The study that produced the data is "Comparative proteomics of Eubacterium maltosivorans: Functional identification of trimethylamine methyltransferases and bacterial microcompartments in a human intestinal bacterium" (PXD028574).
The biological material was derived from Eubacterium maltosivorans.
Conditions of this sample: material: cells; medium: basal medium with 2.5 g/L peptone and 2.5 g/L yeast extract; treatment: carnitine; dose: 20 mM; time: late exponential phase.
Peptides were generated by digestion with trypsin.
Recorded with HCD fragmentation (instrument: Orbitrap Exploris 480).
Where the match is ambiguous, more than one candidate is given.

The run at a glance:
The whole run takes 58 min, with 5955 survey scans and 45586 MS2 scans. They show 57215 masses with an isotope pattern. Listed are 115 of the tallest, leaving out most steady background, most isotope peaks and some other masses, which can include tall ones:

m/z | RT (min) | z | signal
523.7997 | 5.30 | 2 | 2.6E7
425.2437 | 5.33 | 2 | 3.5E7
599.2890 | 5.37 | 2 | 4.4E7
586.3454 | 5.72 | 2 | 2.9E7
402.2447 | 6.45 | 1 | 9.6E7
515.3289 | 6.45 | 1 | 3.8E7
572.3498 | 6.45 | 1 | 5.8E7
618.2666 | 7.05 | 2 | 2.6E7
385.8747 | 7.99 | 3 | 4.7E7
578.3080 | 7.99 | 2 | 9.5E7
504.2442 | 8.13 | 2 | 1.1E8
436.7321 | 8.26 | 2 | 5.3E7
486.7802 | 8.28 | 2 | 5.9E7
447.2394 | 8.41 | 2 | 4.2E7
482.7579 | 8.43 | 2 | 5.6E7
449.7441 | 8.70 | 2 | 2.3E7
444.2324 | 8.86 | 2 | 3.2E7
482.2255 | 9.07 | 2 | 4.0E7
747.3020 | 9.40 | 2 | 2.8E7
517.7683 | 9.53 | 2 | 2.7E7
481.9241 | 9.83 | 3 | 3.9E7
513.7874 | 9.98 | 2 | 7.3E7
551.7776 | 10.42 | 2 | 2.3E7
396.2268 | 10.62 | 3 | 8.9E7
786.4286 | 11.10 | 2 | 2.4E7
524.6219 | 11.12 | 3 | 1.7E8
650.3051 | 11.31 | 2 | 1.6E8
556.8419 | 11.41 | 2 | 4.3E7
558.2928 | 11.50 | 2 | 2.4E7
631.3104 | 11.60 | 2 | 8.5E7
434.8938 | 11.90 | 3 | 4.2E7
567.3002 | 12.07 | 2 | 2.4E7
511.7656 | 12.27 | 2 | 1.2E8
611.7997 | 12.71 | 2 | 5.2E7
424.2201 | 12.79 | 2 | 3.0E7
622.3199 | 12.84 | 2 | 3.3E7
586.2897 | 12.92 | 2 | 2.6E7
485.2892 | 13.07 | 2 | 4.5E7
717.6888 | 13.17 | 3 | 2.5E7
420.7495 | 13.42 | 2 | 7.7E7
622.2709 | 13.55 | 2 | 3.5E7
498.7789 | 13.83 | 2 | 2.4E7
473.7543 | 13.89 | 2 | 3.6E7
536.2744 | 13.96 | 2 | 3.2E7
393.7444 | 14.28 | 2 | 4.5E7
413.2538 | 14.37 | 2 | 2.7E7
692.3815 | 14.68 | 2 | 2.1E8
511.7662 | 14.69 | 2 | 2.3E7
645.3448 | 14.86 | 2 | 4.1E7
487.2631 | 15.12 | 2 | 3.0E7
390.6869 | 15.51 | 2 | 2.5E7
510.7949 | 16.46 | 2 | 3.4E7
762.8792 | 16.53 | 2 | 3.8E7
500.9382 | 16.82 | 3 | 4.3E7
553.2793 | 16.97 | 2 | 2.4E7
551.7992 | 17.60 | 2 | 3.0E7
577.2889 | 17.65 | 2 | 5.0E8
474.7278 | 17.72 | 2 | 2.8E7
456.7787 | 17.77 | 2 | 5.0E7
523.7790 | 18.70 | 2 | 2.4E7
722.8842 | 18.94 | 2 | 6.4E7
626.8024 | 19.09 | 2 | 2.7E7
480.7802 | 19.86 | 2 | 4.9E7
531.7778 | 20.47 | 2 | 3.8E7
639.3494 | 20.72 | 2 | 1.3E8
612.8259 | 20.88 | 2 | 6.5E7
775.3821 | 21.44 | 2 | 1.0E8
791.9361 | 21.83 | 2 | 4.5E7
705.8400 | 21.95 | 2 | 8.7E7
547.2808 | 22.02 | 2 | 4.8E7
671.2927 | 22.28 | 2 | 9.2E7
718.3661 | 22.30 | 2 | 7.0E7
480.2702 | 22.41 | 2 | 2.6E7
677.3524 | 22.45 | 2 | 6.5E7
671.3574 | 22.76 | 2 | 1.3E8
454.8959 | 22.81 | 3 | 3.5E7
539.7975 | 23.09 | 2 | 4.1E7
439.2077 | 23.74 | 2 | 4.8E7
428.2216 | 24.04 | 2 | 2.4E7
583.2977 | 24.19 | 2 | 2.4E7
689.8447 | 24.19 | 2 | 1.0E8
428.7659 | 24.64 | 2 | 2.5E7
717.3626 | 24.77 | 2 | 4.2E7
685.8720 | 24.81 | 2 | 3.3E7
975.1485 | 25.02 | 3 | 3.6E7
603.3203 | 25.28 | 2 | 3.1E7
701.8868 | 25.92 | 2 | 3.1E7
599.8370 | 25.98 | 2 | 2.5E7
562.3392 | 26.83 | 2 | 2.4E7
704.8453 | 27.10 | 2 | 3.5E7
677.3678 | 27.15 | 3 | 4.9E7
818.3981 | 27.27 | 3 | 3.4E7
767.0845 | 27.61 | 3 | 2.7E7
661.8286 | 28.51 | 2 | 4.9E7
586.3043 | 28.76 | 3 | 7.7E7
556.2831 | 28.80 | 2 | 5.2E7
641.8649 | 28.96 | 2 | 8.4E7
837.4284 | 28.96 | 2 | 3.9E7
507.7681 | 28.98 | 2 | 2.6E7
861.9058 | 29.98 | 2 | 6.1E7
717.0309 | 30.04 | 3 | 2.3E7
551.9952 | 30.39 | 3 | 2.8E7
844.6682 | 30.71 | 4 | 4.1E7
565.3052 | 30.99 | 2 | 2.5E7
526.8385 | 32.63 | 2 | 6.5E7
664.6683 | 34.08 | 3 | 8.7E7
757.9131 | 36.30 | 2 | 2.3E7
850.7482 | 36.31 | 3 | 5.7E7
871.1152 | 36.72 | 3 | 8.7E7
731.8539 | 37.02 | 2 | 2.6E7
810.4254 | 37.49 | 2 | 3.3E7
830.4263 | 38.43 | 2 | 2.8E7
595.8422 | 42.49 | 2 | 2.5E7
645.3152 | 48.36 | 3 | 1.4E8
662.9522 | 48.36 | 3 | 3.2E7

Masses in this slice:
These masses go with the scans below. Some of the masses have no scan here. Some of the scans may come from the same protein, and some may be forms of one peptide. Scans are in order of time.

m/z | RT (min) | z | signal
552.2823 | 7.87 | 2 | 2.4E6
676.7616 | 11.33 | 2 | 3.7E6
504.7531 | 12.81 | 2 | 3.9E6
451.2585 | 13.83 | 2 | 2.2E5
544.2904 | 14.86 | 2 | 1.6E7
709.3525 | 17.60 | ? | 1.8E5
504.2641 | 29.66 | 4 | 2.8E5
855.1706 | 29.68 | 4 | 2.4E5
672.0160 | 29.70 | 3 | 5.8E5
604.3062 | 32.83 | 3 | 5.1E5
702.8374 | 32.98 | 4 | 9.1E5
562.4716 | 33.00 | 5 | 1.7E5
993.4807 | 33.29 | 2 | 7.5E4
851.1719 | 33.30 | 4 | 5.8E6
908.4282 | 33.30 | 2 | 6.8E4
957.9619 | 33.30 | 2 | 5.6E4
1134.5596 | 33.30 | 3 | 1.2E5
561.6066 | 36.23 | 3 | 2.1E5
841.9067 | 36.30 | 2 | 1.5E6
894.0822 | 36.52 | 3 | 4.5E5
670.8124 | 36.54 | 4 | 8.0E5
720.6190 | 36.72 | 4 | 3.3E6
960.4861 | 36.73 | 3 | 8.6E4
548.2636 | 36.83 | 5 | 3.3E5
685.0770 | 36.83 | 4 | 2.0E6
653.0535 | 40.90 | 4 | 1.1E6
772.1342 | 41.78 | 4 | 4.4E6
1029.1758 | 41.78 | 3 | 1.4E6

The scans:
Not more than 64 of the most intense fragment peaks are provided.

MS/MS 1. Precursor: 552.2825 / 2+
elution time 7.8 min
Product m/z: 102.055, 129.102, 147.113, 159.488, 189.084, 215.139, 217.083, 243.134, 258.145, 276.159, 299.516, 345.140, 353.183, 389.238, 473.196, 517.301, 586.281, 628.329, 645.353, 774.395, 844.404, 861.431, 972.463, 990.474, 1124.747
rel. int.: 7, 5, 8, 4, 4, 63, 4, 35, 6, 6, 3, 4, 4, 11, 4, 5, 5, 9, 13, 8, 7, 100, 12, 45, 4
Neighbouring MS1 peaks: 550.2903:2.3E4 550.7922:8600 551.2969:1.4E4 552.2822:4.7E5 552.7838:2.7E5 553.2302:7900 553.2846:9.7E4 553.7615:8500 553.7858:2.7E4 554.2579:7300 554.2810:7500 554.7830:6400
Annotation: {"y1 +K": 147.113, "y2 +E": 276.159, "y3 +L": 389.238, "y4 +Q": 517.301, "y5 +Q": 645.353, "y6 +E": 774.395, "y7 +S": 861.431, "y8 +E": 990.474, "b2 +IE": 243.134, "y1-H2O": 129.102, "y2-H2O": 258.145, "y5-NH3": 628.329, "y7-NH3": 844.404, "y8-H2O": 972.463, "a2": 215.139, "internal ES": 217.083, "internal SEQ": 345.140, "internal SEQQ": 473.196, "immonium E": 102.055}
Proposed sequence: IESEQQLEK
Probability correct: 0.99
Source protein: Ketol-acid reductoisomerase (NADP(+)) (ilvC, A0A4P9C686)

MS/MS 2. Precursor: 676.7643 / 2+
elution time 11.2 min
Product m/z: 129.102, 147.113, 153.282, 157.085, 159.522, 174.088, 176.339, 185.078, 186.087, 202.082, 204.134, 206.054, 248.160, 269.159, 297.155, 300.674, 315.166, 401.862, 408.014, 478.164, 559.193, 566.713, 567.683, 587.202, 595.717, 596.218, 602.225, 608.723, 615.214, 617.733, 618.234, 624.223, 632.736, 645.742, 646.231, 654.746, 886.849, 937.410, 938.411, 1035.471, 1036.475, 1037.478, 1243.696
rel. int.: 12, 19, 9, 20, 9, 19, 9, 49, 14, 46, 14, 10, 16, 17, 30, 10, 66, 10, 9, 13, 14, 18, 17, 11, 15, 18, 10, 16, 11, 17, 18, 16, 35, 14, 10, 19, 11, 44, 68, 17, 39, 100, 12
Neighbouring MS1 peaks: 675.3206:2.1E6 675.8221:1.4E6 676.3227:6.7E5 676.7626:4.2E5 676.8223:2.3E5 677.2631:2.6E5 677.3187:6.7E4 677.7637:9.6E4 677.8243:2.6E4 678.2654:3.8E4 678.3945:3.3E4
Annotation: none
Proposed sequence: unassigned

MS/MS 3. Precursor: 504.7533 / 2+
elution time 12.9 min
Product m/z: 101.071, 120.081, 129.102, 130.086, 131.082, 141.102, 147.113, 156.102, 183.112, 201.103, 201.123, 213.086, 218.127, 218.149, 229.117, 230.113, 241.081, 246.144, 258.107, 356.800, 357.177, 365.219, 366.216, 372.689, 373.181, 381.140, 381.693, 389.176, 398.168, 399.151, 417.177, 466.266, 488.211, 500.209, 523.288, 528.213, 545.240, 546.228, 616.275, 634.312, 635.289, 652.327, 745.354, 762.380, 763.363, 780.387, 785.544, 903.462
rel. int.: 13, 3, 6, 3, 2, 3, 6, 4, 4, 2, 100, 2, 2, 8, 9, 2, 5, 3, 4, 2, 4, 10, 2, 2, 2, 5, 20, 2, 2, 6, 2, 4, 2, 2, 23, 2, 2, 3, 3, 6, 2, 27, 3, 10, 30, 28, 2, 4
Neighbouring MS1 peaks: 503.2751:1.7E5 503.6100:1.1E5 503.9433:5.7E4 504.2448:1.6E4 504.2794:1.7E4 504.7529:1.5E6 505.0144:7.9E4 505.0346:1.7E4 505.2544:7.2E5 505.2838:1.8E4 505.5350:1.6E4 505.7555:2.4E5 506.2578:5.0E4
Annotation: {"y1 +K": 147.113, "y2 +A": 218.149, "y3 +F": 365.219, "y4 +T": 466.266, "y5 +G": 523.288, "y6 +E": 652.327, "y7 +Q": 780.387, "b2 +DI": 229.117, "b3 +Q": 357.177, "y1-H2O": 129.102, "y1-NH3": 130.086, "y7-H2O": 762.380, "y7-NH3": 763.363, "y7-H2O++": 381.693, "a2": 201.123, "internal QE-CO": 230.113, "internal QE": 258.107, "immonium Q": 101.071, "immonium F": 120.081}
Proposed sequence: DIQEGTFAK
Probability correct: 0.99
Source protein: Ketol-acid reductoisomerase (NADP(+)) (ilvC, A0A4P9C686)

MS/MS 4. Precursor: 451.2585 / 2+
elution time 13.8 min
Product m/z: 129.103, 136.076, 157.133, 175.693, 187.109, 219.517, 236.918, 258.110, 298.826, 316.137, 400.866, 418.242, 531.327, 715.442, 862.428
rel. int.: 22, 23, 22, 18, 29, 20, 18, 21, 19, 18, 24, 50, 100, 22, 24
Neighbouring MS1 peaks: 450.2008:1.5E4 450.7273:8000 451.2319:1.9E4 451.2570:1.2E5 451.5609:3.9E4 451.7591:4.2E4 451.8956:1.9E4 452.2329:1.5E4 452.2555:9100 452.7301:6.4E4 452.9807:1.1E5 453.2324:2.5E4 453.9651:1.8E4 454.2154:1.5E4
Annotation: {"y4": 418.242, "y5 +I": 531.327, "y7 +AI": 715.442, "b3 +ADA": 258.110, "internal VS": 187.109}
Proposed sequence: ADAIIGVSR
Probability correct: 0.99
Source protein: Uncharacterized protein (CPZ25_016400, A0A4P9CB62)

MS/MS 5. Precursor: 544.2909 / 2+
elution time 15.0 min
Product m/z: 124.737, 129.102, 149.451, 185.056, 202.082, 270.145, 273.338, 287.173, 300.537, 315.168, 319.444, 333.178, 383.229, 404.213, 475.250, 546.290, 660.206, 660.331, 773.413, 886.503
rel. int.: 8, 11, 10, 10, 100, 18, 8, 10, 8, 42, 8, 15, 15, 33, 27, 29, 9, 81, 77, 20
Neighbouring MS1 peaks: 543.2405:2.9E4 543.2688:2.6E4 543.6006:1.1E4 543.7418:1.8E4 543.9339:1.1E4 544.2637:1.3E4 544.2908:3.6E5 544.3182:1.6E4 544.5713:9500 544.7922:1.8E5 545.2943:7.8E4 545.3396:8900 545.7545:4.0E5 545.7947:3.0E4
Annotation: {"y3 +GEK": 333.178, "y4 +A": 404.213, "y5 +A": 475.250, "y6 +A": 546.290, "y7 +N": 660.331, "y8 +L": 773.413, "y9 +L": 886.503, "b2 +SN": 202.082, "b3 +L": 315.168, "y1-H2O": 129.102, "b2-NH3": 185.056, "a3": 287.173}
Proposed sequence: SNLLNAAAGEK
Probability correct: 0.99
Source protein: Rubrerythrin family protein (CPZ25_016520, A0A4P9CB56)

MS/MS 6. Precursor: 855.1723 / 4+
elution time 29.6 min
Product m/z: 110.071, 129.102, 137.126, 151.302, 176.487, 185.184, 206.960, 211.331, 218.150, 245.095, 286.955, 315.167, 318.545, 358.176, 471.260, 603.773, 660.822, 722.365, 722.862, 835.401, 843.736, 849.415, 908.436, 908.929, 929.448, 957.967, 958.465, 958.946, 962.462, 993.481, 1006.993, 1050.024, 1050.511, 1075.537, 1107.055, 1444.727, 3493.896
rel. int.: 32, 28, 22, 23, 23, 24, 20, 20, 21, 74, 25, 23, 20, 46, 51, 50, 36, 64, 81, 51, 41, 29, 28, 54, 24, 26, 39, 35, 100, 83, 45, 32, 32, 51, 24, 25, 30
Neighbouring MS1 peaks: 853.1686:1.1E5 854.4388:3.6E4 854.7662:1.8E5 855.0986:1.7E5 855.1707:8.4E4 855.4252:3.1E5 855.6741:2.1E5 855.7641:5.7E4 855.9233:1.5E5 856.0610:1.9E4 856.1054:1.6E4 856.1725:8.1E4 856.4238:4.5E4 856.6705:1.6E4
Annotation: {"y2 +AK": 218.150, "y14++": 722.365, "y17++ +EQD": 908.436, "y18++ +V": 957.967, "y19++ +A": 993.481, "y20++ +I": 1050.024, "b9": 962.462, "b11++ +PM[+15.9949]": 603.773, "y1-H2O": 129.102, "y16-NH3++": 835.401, "internal EKG": 315.167, "internal PM[+15.9949]L": 358.176, "immonium H": 110.071, "y14++ iso1": 722.862, "y18++ iso1": 958.465}
Proposed sequence: SQFEKGEGVPM[+15.9949]LIAVEQDPSGNTHDIGLAYAK
Probability correct: 0.90
Source protein: Ketol-acid reductoisomerase (NADP(+)) (ilvC, A0A4P9C686)

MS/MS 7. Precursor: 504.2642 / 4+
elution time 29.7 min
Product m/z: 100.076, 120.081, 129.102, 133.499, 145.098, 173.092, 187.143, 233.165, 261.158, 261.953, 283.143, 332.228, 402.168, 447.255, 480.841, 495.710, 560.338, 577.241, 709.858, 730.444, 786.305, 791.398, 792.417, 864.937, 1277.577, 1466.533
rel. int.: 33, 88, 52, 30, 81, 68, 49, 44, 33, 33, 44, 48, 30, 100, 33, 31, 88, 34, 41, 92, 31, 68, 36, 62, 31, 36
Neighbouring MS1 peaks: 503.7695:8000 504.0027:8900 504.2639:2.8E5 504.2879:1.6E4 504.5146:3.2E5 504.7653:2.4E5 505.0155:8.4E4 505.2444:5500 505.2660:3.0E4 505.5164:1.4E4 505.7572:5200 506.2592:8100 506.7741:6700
Annotation: {"y3 +GKK": 332.228, "y4 +D": 447.255, "y5 +L": 560.338, "y7 +GL": 730.444, "y14++": 791.398, "y15++ +F": 864.937, "b2 +AT": 173.092, "y1-H2O": 129.102, "a2": 145.098, "internal LF-CO": 233.165, "internal LF": 261.158, "immonium F": 120.081}
Proposed sequence: ATLFYDKDCNLGLLDGKK
Probability correct: 0.90
Source protein: Ketol-acid reductoisomerase (NADP(+)) (ilvC, A0A4P9C686)

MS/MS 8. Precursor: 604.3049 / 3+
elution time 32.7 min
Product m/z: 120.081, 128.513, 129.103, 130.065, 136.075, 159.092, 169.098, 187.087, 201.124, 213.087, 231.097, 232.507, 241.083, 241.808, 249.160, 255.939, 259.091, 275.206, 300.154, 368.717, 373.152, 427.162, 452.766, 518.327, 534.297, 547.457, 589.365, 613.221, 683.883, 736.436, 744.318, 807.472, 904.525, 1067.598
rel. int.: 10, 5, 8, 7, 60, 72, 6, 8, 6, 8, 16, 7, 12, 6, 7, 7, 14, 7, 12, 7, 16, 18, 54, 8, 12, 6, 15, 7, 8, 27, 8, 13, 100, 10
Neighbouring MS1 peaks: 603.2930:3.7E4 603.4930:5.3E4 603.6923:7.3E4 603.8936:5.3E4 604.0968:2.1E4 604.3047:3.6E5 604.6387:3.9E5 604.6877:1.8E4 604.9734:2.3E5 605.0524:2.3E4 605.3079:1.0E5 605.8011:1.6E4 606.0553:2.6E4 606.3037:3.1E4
Annotation: {"y2 +KK": 275.206, "y5 +ATA": 518.327, "y6 +A": 589.365, "y7 +F": 736.436, "y7++": 368.717, "y8 +A": 807.472, "y9 +P": 904.525, "y9++": 452.766, "y10 +Y": 1067.598, "y10++": 534.297, "y13++ +ADL": 683.883, "b2 +EE": 259.091, "b6": 744.318, "y1-H2O": 129.103, "b2-H2O": 241.083, "b3-H2O": 427.162, "b5-H2O": 613.221, "a2": 231.097, "internal PA": 169.098, "internal ADL": 300.154, "internal WAD": 373.152, "immonium F": 120.081, "immonium Y": 136.075, "immonium W": 159.092}
Proposed sequence: EEWADLYPAFAATAKK
Probability correct: 0.99
Source protein: Rubrerythrin family protein (CPZ25_016520, A0A4P9CB56)

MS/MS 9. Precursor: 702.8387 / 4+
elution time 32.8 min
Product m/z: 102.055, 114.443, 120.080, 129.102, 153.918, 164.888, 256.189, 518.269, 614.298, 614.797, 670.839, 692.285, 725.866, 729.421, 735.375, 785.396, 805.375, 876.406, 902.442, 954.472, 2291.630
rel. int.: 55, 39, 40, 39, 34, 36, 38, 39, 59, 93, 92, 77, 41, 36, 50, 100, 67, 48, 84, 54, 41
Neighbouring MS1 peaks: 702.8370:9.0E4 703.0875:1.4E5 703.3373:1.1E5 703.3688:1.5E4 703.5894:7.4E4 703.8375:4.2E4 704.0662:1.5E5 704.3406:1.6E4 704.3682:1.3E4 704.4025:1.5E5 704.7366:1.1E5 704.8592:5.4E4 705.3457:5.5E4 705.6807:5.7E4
Annotation: {"y8": 954.472, "y10++ +C[+71.0371]V": 614.298, "y11++ +I": 670.839, "y13++ +TQ": 785.396, "y15++ +SF": 902.442, "b6": 692.285, "b7 +I": 805.375, "b8 +A": 876.406, "y9-H2O++": 518.269, "y12-H2O++": 725.866, "immonium E": 102.055, "immonium F": 120.080}
Proposed sequence: KEGFDDIAESFTQIC[+71.0371]VAEKAHENR
Probability correct: 0.40
Source protein: Rubrerythrin family protein (CPZ25_016520, A0A4P9CB56), if the peptide is right

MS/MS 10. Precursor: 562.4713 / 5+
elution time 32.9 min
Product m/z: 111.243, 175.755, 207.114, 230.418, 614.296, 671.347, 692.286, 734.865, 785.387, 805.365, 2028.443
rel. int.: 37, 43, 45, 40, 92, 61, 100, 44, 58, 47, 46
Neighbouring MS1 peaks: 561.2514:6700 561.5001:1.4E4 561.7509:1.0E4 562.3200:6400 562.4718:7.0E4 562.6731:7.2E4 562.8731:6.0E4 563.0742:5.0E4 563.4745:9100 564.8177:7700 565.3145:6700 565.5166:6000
Annotation: {"y10++": 614.296, "y12++ +QI": 734.865, "y13++ +T": 785.387, "b6": 692.286, "b7 +I": 805.365}
Proposed sequence: KEGFDDIAESFTQIC[+71.0371]VAEKAHENR
Probability correct: 0.35
Source protein: Rubrerythrin family protein (CPZ25_016520, A0A4P9CB56), if the peptide is right

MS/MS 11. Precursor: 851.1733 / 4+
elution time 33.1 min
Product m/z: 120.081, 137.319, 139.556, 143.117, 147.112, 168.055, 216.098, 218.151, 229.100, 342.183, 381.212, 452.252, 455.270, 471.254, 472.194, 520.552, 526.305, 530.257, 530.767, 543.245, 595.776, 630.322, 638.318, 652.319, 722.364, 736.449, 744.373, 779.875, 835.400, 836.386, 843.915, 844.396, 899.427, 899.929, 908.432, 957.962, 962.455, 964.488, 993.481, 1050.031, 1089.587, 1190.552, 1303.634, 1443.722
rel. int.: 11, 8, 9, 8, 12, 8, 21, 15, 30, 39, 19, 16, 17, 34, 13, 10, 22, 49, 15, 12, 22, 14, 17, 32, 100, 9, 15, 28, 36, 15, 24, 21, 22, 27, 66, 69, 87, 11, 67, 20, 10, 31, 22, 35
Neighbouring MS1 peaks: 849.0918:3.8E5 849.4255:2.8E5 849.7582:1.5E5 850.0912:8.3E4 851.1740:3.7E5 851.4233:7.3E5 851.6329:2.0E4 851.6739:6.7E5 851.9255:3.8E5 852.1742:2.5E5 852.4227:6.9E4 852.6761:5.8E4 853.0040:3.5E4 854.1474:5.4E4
Compared with scan 6, this peptide measures about 16.00 Da lighter. Shared peaks include scan 6's b9, y2, y14++, y17++, y18++, y19++ and y20++. Shifted by that mass, divided by the ion's charge: scan 6's b11++ to 595.776.
Annotation: {"y1 +K": 147.112, "y2 +A": 218.151, "y3 +Y": 381.212, "y4 +A": 452.252, "y12++": 630.322, "y14 +PS": 1443.722, "y14++": 722.364, "y15++ +D": 779.875, "y16++ +Q": 843.915, "y17++ +E": 908.432, "y18++ +V": 957.962, "y19++ +A": 993.481, "y20++ +I": 1050.031, "b2 +SQ": 216.098, "b9": 962.455, "b10++ +P": 530.257, "b11 +M": 1190.552, "b11++": 595.776, "b12 +L": 1303.634, "b12++": 652.319, "b14++ +IA": 744.373, "y16-NH3++": 835.400, "y17-H2O++": 899.427, "internal PM": 229.100, "internal PML": 342.183, "internal PMLI": 455.270, "internal PMLIA": 526.305, "immonium F": 120.081, "y17-H2O++ iso1": 899.929}
Proposed sequence: SQFEKGEGVPMLIAVEQDPSGNTHDIGLAYAK
Probability correct: 0.99
Source protein: Ketol-acid reductoisomerase (NADP(+)) (ilvC, A0A4P9C686)

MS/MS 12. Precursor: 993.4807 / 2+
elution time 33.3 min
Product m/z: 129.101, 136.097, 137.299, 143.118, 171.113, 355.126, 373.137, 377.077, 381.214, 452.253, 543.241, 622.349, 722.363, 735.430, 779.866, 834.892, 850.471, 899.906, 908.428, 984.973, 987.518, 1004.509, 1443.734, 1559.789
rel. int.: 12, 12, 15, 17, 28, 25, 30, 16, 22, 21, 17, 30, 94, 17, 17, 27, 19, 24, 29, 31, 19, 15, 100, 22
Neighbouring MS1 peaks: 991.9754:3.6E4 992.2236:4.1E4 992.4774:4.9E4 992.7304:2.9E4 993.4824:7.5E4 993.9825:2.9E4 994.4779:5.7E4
Relative to scan 11, this peptide measures about 1415.72 Da lighter. The peaks in common include that scan's y3, y4, y14, y14++, y15++ and y17++.
Annotation: {"y3 +YAK": 381.214, "y4 +A": 452.253, "y6 +GL": 622.349, "y7 +I": 735.430, "y8 +D": 850.471, "y9 +H": 987.518, "y14": 1443.734, "y14++": 722.363, "y15++ +D": 779.866, "y17++ +EQ": 908.428, "b2 +AV": 171.113, "b5 +EQD": 543.241, "y1-H2O": 129.101, "y16-H2O++": 834.892, "y17-NH3++": 899.906, "a2": 143.118, "p-NH3++": 984.973, "internal EQD-H2O": 355.126, "internal EQD": 373.137}
Proposed sequence: AVEQDPSGNTHDIGLAYAK
Probability correct: 0.99
Source protein: Ketol-acid reductoisomerase (NADP(+)) (ilvC, A0A4P9C686)

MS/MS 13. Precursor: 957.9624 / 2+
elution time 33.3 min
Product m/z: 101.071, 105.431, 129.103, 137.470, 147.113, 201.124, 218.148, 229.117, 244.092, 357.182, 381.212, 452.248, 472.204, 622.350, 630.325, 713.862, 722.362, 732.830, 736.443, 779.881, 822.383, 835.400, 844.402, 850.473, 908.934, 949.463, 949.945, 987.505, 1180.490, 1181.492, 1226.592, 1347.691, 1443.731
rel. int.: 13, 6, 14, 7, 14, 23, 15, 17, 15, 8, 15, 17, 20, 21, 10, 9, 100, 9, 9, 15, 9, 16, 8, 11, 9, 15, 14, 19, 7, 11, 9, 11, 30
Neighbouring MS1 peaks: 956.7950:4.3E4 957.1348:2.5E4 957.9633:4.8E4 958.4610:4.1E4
Relative to scan 12, this peptide measures about 71.04 Da lighter. Recurring here: scan 12's y3, y4, y6, y8, y14, y14++ and y15++. Moved by the same mass: that scan's b5 to 472.204 (b4 here).
Annotation: {"y1 +K": 147.113, "y2 +A": 218.148, "y3 +Y": 381.212, "y4 +A": 452.248, "y6 +GL": 622.350, "y8 +DI": 850.473, "y12++": 630.325, "y14 +PS": 1443.731, "y14++": 722.362, "y15++ +D": 779.881, "b2 +VE": 229.117, "b3 +Q": 357.182, "b4 +D": 472.204, "b11": 1180.490, "y1-H2O": 129.103, "y14-NH3++": 713.862, "y16-NH3++": 835.400, "a2": 201.124, "p-NH3++": 949.463, "internal QD": 244.092, "immonium Q": 101.071}
Proposed sequence: VEQDPSGNTHDIGLAYAK
Probability correct: 0.99
Source protein: Ketol-acid reductoisomerase (NADP(+)) (ilvC, A0A4P9C686)

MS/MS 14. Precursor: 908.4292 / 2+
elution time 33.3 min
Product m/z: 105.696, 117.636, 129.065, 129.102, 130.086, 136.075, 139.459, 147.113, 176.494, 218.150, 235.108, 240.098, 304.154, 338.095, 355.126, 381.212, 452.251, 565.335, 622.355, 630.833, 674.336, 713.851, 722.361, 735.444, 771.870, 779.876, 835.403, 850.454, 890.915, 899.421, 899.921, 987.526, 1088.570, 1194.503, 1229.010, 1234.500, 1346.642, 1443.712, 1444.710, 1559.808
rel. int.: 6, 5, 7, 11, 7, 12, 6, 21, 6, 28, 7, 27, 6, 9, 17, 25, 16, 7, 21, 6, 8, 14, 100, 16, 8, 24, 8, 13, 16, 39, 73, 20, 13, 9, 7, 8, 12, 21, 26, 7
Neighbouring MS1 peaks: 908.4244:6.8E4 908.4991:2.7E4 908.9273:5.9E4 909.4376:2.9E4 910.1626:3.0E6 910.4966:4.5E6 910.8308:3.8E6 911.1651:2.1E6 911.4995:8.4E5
Against scan 13, this peptide measures about 99.07 Da lighter. The two peak together, so the shorter may have broken off the longer in the ion source. Recurring here: that scan's y2, y3, y4, y6, y8, y14, y14++ and y15++.
Annotation: {"y1 +K": 147.113, "y2 +A": 218.150, "y3 +Y": 381.212, "y4 +A": 452.251, "y5 +L": 565.335, "y6 +G": 622.355, "y7 +I": 735.444, "y8 +D": 850.454, "y9 +H": 987.526, "y10 +T": 1088.570, "y14": 1443.712, "y14++": 722.361, "y15++ +D": 779.876, "b11": 1194.503, "y1-H2O": 129.102, "y1-NH3": 130.086, "y14-NH3++": 713.851, "y16-NH3++": 835.403, "b2-H2O": 240.098, "b3-H2O": 355.126, "b12-NH3": 1234.500, "p-H2O++": 899.421, "p-NH3++": 899.921, "internal AY": 235.108, "immonium Y": 136.075, "y14 iso1": 1444.710}
Proposed sequence: EQDPSGNTHDIGLAYAK
Probability correct: 0.99
Source protein: Ketol-acid reductoisomerase (NADP(+)) (ilvC, A0A4P9C686)

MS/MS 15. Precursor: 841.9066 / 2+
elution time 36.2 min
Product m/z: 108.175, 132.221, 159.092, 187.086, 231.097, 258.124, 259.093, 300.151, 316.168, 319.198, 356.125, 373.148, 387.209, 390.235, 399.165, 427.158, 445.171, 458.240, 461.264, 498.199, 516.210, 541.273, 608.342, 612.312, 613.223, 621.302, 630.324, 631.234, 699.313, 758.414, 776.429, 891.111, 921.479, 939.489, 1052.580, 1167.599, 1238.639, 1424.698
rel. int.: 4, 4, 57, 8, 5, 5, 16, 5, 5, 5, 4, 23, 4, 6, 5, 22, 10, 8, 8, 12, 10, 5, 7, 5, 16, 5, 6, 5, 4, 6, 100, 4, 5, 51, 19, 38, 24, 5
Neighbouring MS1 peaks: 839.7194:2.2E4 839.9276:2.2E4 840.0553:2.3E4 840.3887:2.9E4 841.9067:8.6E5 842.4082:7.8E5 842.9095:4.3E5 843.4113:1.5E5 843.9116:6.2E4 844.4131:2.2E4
Compared with scan 8, the neutral mass is about 128.09 Da lighter. Recurring here: that scan's b2. Moved by the same mass: that scan's y5 to 390.235 (y4 here), y6 to 461.264 (y5 here), y7 to 608.342 (y6 here), y9 to 776.429 (y8 here), y10 to 939.489 (y9 here).
Annotation: {"y3 +TAK": 319.198, "y4 +A": 390.235, "y5 +A": 461.264, "y6 +F": 608.342, "y8 +PA": 776.429, "y9 +Y": 939.489, "y10 +L": 1052.580, "y11 +D": 1167.599, "y12 +A": 1238.639, "y13 +W": 1424.698, "b2 +EE": 259.093, "b3 +W": 445.171, "b4 +A": 516.210, "b5 +D": 631.234, "y8-H2O": 758.414, "y9-H2O": 921.479, "b3-H2O": 427.158, "b4-H2O": 498.199, "b5-H2O": 613.223, "a2": 231.097, "internal WA": 258.124, "internal WAD": 373.148, "internal PAFAA": 458.240, "immonium W": 159.092}
Proposed sequence: EEWADLYPAFAATAK
Probability correct: 0.99
Source protein: Rubrerythrin family protein (CPZ25_016520, A0A4P9CB56)

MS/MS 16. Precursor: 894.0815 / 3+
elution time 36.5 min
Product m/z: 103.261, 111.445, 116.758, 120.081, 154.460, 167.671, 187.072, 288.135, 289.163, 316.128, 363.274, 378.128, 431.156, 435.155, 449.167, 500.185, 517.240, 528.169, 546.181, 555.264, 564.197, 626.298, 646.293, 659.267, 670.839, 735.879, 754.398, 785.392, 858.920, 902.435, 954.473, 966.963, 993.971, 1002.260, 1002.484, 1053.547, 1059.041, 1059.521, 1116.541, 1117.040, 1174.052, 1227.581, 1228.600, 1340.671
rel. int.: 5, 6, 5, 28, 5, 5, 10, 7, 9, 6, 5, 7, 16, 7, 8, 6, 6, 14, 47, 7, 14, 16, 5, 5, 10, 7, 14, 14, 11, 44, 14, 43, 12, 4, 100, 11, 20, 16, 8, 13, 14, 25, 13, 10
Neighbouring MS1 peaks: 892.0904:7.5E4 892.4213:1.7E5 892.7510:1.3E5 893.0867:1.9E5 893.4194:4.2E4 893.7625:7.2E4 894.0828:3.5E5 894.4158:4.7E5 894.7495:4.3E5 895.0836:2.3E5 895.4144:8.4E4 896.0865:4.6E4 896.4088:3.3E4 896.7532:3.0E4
Annotation: {"y2 +NR": 289.163, "y4 +HE": 555.264, "y5 +A": 626.298, "y6 +K": 754.398, "y8 +AE": 954.473, "y9 +V": 1053.547, "y10 +C[+71.0371]": 1227.581, "y11 +I": 1340.671, "y11++": 670.839, "y13++ +TQ": 785.392, "y14++ +F": 858.920, "y15++ +S": 902.435, "y16++ +E": 966.963, "y17++ +A": 1002.484, "y18++ +I": 1059.041, "y19++ +D": 1116.541, "y20++ +D": 1174.052, "b2 +EG": 187.072, "b4 +FD": 449.167, "b5 +D": 564.197, "y17-NH3++": 993.971, "b3-H2O": 316.128, "b4-H2O": 431.156, "b5-H2O": 546.181, "b6-H2O": 659.267, "internal IC[+71.0371]": 288.135, "internal FDD": 378.128, "internal TQIC[+71.0371]": 517.240, "immonium F": 120.081, "y19++ iso1": 1117.040}
Proposed sequence: EGFDDIAESFTQIC[+71.0371]VAEKAHENR
Probability correct: 0.90
Source protein: Rubrerythrin family protein (CPZ25_016520, A0A4P9CB56)

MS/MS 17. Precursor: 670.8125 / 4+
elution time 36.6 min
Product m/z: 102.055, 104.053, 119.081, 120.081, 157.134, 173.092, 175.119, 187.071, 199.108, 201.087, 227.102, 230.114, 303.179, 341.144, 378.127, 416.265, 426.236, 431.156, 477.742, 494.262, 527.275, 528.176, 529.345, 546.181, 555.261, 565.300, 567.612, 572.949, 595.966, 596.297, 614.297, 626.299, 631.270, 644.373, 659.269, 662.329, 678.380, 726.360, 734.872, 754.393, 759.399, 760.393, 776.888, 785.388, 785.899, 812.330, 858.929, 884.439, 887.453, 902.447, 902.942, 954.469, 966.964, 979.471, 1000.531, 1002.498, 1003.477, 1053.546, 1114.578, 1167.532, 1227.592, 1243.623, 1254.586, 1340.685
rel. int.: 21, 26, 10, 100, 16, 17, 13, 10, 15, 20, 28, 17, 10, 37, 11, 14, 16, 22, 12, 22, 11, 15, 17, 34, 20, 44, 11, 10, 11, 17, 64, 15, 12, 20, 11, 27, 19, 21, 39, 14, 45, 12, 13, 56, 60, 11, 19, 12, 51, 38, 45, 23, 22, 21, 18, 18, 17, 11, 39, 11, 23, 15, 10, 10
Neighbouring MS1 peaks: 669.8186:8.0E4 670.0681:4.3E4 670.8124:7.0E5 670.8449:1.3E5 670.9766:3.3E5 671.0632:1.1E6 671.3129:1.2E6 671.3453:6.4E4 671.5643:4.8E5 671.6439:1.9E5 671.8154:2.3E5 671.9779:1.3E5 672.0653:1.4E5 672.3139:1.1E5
The same neutral mass as scan 16, in a different charge state and at about the same time. Recurring here: that scan's y9, y10, y11, y13++, y14++, y15++, y16++ and y17++.
Annotation: {"y1 +R": 175.119, "y4 +HEN": 555.261, "y5 +A": 626.299, "y6 +K": 754.393, "y8 +AE": 954.469, "y8++": 477.742, "y9 +V": 1053.546, "y9++": 527.275, "y10 +C[+71.0371]": 1227.592, "y10++": 614.297, "y11 +I": 1340.685, "y12++ +Q": 734.872, "y13++ +T": 785.388, "y14++ +F": 858.929, "y14+++": 572.949, "y15++ +S": 902.447, "y16++ +E": 966.964, "y17++ +A": 1002.498, "b2 +EG": 187.071, "y11-NH3++": 662.329, "y12-NH3++": 726.360, "y13-NH3++": 776.888, "b4-H2O": 431.156, "b5-H2O": 546.181, "b6-H2O": 659.269, "a1": 102.055, "internal AE-CO": 173.092, "internal AE": 201.087, "internal TQ": 230.114, "internal FDD": 378.127, "immonium F": 120.081, "y15++ iso1": 902.942}
Proposed sequence: EGFDDIAESFTQIC[+71.0371]VAEKAHENR
Probability correct: 0.90
Source protein: Rubrerythrin family protein (CPZ25_016520, A0A4P9CB56)

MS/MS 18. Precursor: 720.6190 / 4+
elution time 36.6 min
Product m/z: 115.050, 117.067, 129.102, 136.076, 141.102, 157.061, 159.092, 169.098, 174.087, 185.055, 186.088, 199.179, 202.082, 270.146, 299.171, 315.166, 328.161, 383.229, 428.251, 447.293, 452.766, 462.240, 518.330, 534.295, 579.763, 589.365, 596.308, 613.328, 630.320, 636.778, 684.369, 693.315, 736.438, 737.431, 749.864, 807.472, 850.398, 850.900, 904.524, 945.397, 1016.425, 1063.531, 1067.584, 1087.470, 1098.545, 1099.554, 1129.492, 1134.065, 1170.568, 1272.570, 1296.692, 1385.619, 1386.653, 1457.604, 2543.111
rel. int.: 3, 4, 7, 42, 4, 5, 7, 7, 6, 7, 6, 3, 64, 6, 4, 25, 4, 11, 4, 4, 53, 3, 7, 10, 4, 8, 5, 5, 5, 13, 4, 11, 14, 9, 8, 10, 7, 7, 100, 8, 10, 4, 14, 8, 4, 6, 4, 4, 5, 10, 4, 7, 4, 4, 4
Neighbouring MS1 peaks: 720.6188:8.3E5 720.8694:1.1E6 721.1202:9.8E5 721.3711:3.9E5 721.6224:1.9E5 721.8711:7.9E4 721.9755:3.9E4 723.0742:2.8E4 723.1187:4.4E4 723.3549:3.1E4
Relative to scan 8, the neutral mass is about 1068.55 Da heavier. Shared peaks include scan 8's y5, y6, y7, y8, y9, y9++, y10 and y10++.
Annotation: {"y4": 447.293, "y5 +A": 518.330, "y6 +A": 589.365, "y7 +F": 736.438, "y8 +A": 807.472, "y9 +P": 904.524, "y9++": 452.766, "y10 +Y": 1067.584, "y10++": 534.295, "y20++": 1098.545, "y21++ +A": 1134.065, "b2 +SN": 202.082, "b3 +L": 315.166, "b4 +L": 428.251, "b6 +NA": 613.328, "b7 +A": 684.369, "b16++": 850.398, "y1-H2O": 129.102, "b2-NH3": 185.055, "b6-NH3": 596.308, "a2": 174.087, "internal PA-CO": 141.102, "internal PA": 169.098, "internal NA": 186.088, "internal LNA": 299.171, "internal NAAA": 328.161, "immonium Y": 136.076, "immonium W": 159.092, "b16++ iso1": 850.900}
Proposed sequence: SNLLNAAAGEKEEWADLYPAFAATAKK
Probability correct: 0.99
Source protein: Rubrerythrin family protein (CPZ25_016520, A0A4P9CB56)

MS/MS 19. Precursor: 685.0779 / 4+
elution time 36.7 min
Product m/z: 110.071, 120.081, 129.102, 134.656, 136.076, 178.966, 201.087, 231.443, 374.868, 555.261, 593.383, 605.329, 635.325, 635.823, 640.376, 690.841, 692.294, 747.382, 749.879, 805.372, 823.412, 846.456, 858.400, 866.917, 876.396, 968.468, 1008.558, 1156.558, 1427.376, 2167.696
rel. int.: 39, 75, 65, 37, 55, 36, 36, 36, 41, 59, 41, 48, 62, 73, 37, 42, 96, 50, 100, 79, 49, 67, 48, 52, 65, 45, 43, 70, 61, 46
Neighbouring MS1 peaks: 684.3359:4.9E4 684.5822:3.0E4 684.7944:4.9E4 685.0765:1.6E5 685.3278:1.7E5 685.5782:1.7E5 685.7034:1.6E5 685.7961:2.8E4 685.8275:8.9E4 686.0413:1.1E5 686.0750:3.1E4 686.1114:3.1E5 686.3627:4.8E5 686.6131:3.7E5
Annotation: {"y4": 555.261, "y10": 1156.558, "y11++ +I": 635.325, "y13++ +TQ": 749.879, "y14++ +F": 823.412, "y15++ +S": 866.917, "b6": 692.294, "b7 +I": 805.372, "b8 +A": 876.396, "y12-NH3++": 690.841, "b8-H2O": 858.400, "internal AE": 201.087, "immonium H": 110.071, "immonium F": 120.081, "y11++ iso1": 635.823}
Proposed sequence: KEGFDDIAESFTQICVAEKAHENR
Probability correct: 0.90
Source protein: Rubrerythrin family protein (CPZ25_016520, A0A4P9CB56)

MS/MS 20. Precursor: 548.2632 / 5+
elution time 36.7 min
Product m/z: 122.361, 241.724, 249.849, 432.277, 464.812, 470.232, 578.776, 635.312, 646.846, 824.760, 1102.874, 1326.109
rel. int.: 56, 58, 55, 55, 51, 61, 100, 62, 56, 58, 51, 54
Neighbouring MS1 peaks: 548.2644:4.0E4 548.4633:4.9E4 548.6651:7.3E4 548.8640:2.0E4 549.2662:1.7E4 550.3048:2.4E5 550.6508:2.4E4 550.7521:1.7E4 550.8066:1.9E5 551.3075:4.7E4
Annotation: {"y10++": 578.776, "y11++ +I": 635.312}
Proposed sequence: KEGFDDIAESFTQICVAEKAHENR
Probability correct: 0.60
Source protein: Rubrerythrin family protein (CPZ25_016520, A0A4P9CB56), if the peptide is right

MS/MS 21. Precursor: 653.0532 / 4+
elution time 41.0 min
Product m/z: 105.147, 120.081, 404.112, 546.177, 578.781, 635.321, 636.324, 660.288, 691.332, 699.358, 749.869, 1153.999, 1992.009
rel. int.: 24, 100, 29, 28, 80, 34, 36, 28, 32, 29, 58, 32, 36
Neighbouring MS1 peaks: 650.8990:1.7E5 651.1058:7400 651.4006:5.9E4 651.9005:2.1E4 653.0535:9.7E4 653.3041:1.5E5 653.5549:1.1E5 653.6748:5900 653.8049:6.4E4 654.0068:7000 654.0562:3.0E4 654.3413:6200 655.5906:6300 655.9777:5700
Against scan 17, the neutral mass is about 71.04 Da lighter. Moved by the same mass, divided by the ion's charge: scan 17's y10++ to 578.781, y12++ to 699.358, y13++ to 749.869.
Annotation: {"y10++": 578.781, "y11++ +I": 635.321, "y12++ +Q": 699.358, "y13++ +T": 749.869, "b5-H2O": 546.177, "immonium F": 120.081}
Proposed sequence: EGFDDIAESFTQICVAEKAHENR
Probability correct: 0.60
Source protein: Rubrerythrin family protein (CPZ25_016520, A0A4P9CB56), if the peptide is right

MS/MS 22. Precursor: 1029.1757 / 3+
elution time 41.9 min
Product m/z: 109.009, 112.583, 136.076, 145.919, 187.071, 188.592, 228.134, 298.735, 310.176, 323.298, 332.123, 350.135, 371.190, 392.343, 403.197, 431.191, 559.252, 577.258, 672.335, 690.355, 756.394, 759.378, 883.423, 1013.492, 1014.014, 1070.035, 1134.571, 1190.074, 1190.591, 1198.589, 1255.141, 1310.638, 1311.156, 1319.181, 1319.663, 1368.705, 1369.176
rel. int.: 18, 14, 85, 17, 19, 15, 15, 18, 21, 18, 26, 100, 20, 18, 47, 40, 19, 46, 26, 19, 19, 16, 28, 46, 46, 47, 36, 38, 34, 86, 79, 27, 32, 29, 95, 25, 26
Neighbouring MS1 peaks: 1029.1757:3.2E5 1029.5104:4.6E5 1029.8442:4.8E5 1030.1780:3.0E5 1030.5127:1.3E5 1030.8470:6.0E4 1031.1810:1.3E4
Annotation: {"y2 +YK": 310.176, "y6": 756.394, "y15++": 883.423, "y17++ +FL": 1013.492, "y18++ +I": 1070.035, "y19++ +E": 1134.571, "y20++ +Q": 1198.589, "y21++ +I": 1255.141, "y22++ +Q": 1319.181, "y23++ +V": 1368.705, "b2 +EG": 187.071, "b3 +Y": 350.135, "b5 +VQ": 577.258, "b6 +I": 690.355, "y13-H2O++": 759.378, "y20-NH3++": 1190.074, "y22-NH3++": 1310.638, "b3-H2O": 332.123, "b4-H2O": 431.191, "b5-H2O": 559.252, "b6-H2O": 672.335, "b10-NH3": 1190.591, "internal VQ": 228.134, "internal IQE": 371.190, "immonium Y": 136.076}
Proposed sequence: EGYVQIQEIFLETAANEKEHAEVFYK
Probability correct: 0.90
Source protein: Rubrerythrin family protein (CPZ25_016520, A0A4P9CB56)

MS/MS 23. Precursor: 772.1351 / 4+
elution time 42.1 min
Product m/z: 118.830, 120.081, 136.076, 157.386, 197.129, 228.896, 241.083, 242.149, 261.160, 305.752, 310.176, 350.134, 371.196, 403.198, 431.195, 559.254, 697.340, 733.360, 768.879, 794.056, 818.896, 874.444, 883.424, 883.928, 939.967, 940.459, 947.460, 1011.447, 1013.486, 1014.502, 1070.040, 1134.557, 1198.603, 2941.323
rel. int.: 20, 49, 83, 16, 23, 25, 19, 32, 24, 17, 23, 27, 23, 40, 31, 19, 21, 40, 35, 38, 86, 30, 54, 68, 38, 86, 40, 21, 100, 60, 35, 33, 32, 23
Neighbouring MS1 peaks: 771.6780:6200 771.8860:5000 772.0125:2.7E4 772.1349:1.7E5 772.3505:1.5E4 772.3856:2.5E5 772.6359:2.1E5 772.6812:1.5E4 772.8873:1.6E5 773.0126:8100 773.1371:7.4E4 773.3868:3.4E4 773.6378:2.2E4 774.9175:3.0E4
The same neutral mass as scan 22, in a different charge state and at about the same time. The peaks in common include that scan's b3, y2, y15++, y17++, y18++, y19++ and y20++.
Annotation: {"y2 +YK": 310.176, "y11++": 697.340, "y14++ +TAA": 818.896, "y15++ +E": 883.424, "y16++ +L": 939.967, "y17++ +F": 1013.486, "y18++ +I": 1070.040, "y19++ +E": 1134.557, "y20++ +Q": 1198.603, "b3 +EGY": 350.134, "b8": 947.460, "b4-H2O": 431.195, "b5-H2O": 559.254, "internal QI": 242.149, "internal IF": 261.160, "immonium F": 120.081, "immonium Y": 136.076, "y15++ iso1": 883.928}
Proposed sequence: EGYVQIQEIFLETAANEKEHAEVFYK
Probability correct: 0.90
Source protein: Rubrerythrin family protein (CPZ25_016520, A0A4P9CB56)

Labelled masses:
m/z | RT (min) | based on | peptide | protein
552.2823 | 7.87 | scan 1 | IESEQQLEK | ilvC
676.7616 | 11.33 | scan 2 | unknown | -
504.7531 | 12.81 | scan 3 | DIQEGTFAK | ilvC
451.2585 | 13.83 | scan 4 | ADAIIGVSR | Uncharacterized protein (A0A4P9CB62)
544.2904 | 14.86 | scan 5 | SNLLNAAAGEK | Rubrerythrin family protein (A0A4P9CB56)
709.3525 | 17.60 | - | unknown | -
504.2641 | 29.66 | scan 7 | ATLFYDKDCNLGLLDGKK | ilvC
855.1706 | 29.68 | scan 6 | SQFEKGEGVPM[+15.9949]LIAVEQDPSGNTHDIGLAYAK | ilvC
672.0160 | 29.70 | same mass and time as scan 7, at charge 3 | ATLFYDKDCNLGLLDGKK | ilvC
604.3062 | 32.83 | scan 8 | EEWADLYPAFAATAKK | Rubrerythrin family protein (A0A4P9CB56)
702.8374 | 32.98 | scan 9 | KEGFDDIAESFTQIC[+71.0371]VAEKAHENR (only a guess) | Rubrerythrin family protein (A0A4P9CB56), if the peptide is right
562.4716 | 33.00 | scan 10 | KEGFDDIAESFTQIC[+71.0371]VAEKAHENR (only a guess) | Rubrerythrin family protein (A0A4P9CB56), if the peptide is right
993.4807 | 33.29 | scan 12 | AVEQDPSGNTHDIGLAYAK | ilvC
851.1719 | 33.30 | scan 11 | SQFEKGEGVPMLIAVEQDPSGNTHDIGLAYAK | ilvC
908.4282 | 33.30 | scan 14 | EQDPSGNTHDIGLAYAK | ilvC
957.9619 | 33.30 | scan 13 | VEQDPSGNTHDIGLAYAK | ilvC
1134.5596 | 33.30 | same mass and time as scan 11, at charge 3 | SQFEKGEGVPMLIAVEQDPSGNTHDIGLAYAK | ilvC
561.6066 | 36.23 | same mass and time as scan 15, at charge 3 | EEWADLYPAFAATAK | Rubrerythrin family protein (A0A4P9CB56)
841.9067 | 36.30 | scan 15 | EEWADLYPAFAATAK | Rubrerythrin family protein (A0A4P9CB56)
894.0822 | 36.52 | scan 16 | EGFDDIAESFTQIC[+71.0371]VAEKAHENR | Rubrerythrin family protein (A0A4P9CB56)
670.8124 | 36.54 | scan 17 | EGFDDIAESFTQIC[+71.0371]VAEKAHENR | Rubrerythrin family protein (A0A4P9CB56)
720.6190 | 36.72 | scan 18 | SNLLNAAAGEKEEWADLYPAFAATAKK | Rubrerythrin family protein (A0A4P9CB56)
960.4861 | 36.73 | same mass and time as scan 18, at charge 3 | SNLLNAAAGEKEEWADLYPAFAATAKK | Rubrerythrin family protein (A0A4P9CB56)
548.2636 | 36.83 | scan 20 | KEGFDDIAESFTQICVAEKAHENR (uncertain) | Rubrerythrin family protein (A0A4P9CB56), if the peptide is right
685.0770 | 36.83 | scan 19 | KEGFDDIAESFTQICVAEKAHENR | Rubrerythrin family protein (A0A4P9CB56)
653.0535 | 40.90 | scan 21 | EGFDDIAESFTQICVAEKAHENR (uncertain) | Rubrerythrin family protein (A0A4P9CB56), if the peptide is right
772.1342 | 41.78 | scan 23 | EGYVQIQEIFLETAANEKEHAEVFYK | Rubrerythrin family protein (A0A4P9CB56)
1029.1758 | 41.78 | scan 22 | EGYVQIQEIFLETAANEKEHAEVFYK | Rubrerythrin family protein (A0A4P9CB56)

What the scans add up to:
- Scans 1, 3, 6, 7, 11, 12, 13 and 14: 7 peptides of Ketol-acid reductoisomerase (NADP(+)) (ilvC, A0A4P9C686). These scans cover residues 2-19, 139-170, 281-289 and 308-316 of its 329 residues.
- Scans 5, 8, 15, 16, 17, 18, 19, 22 and 23: 7 peptides of Rubrerythrin family protein (CPZ25_016520, A0A4P9CB56). These scans cover residues 37-62 and 91-140 of its 197 residues. Scans 9, 10, 20 and 21 may belong here too.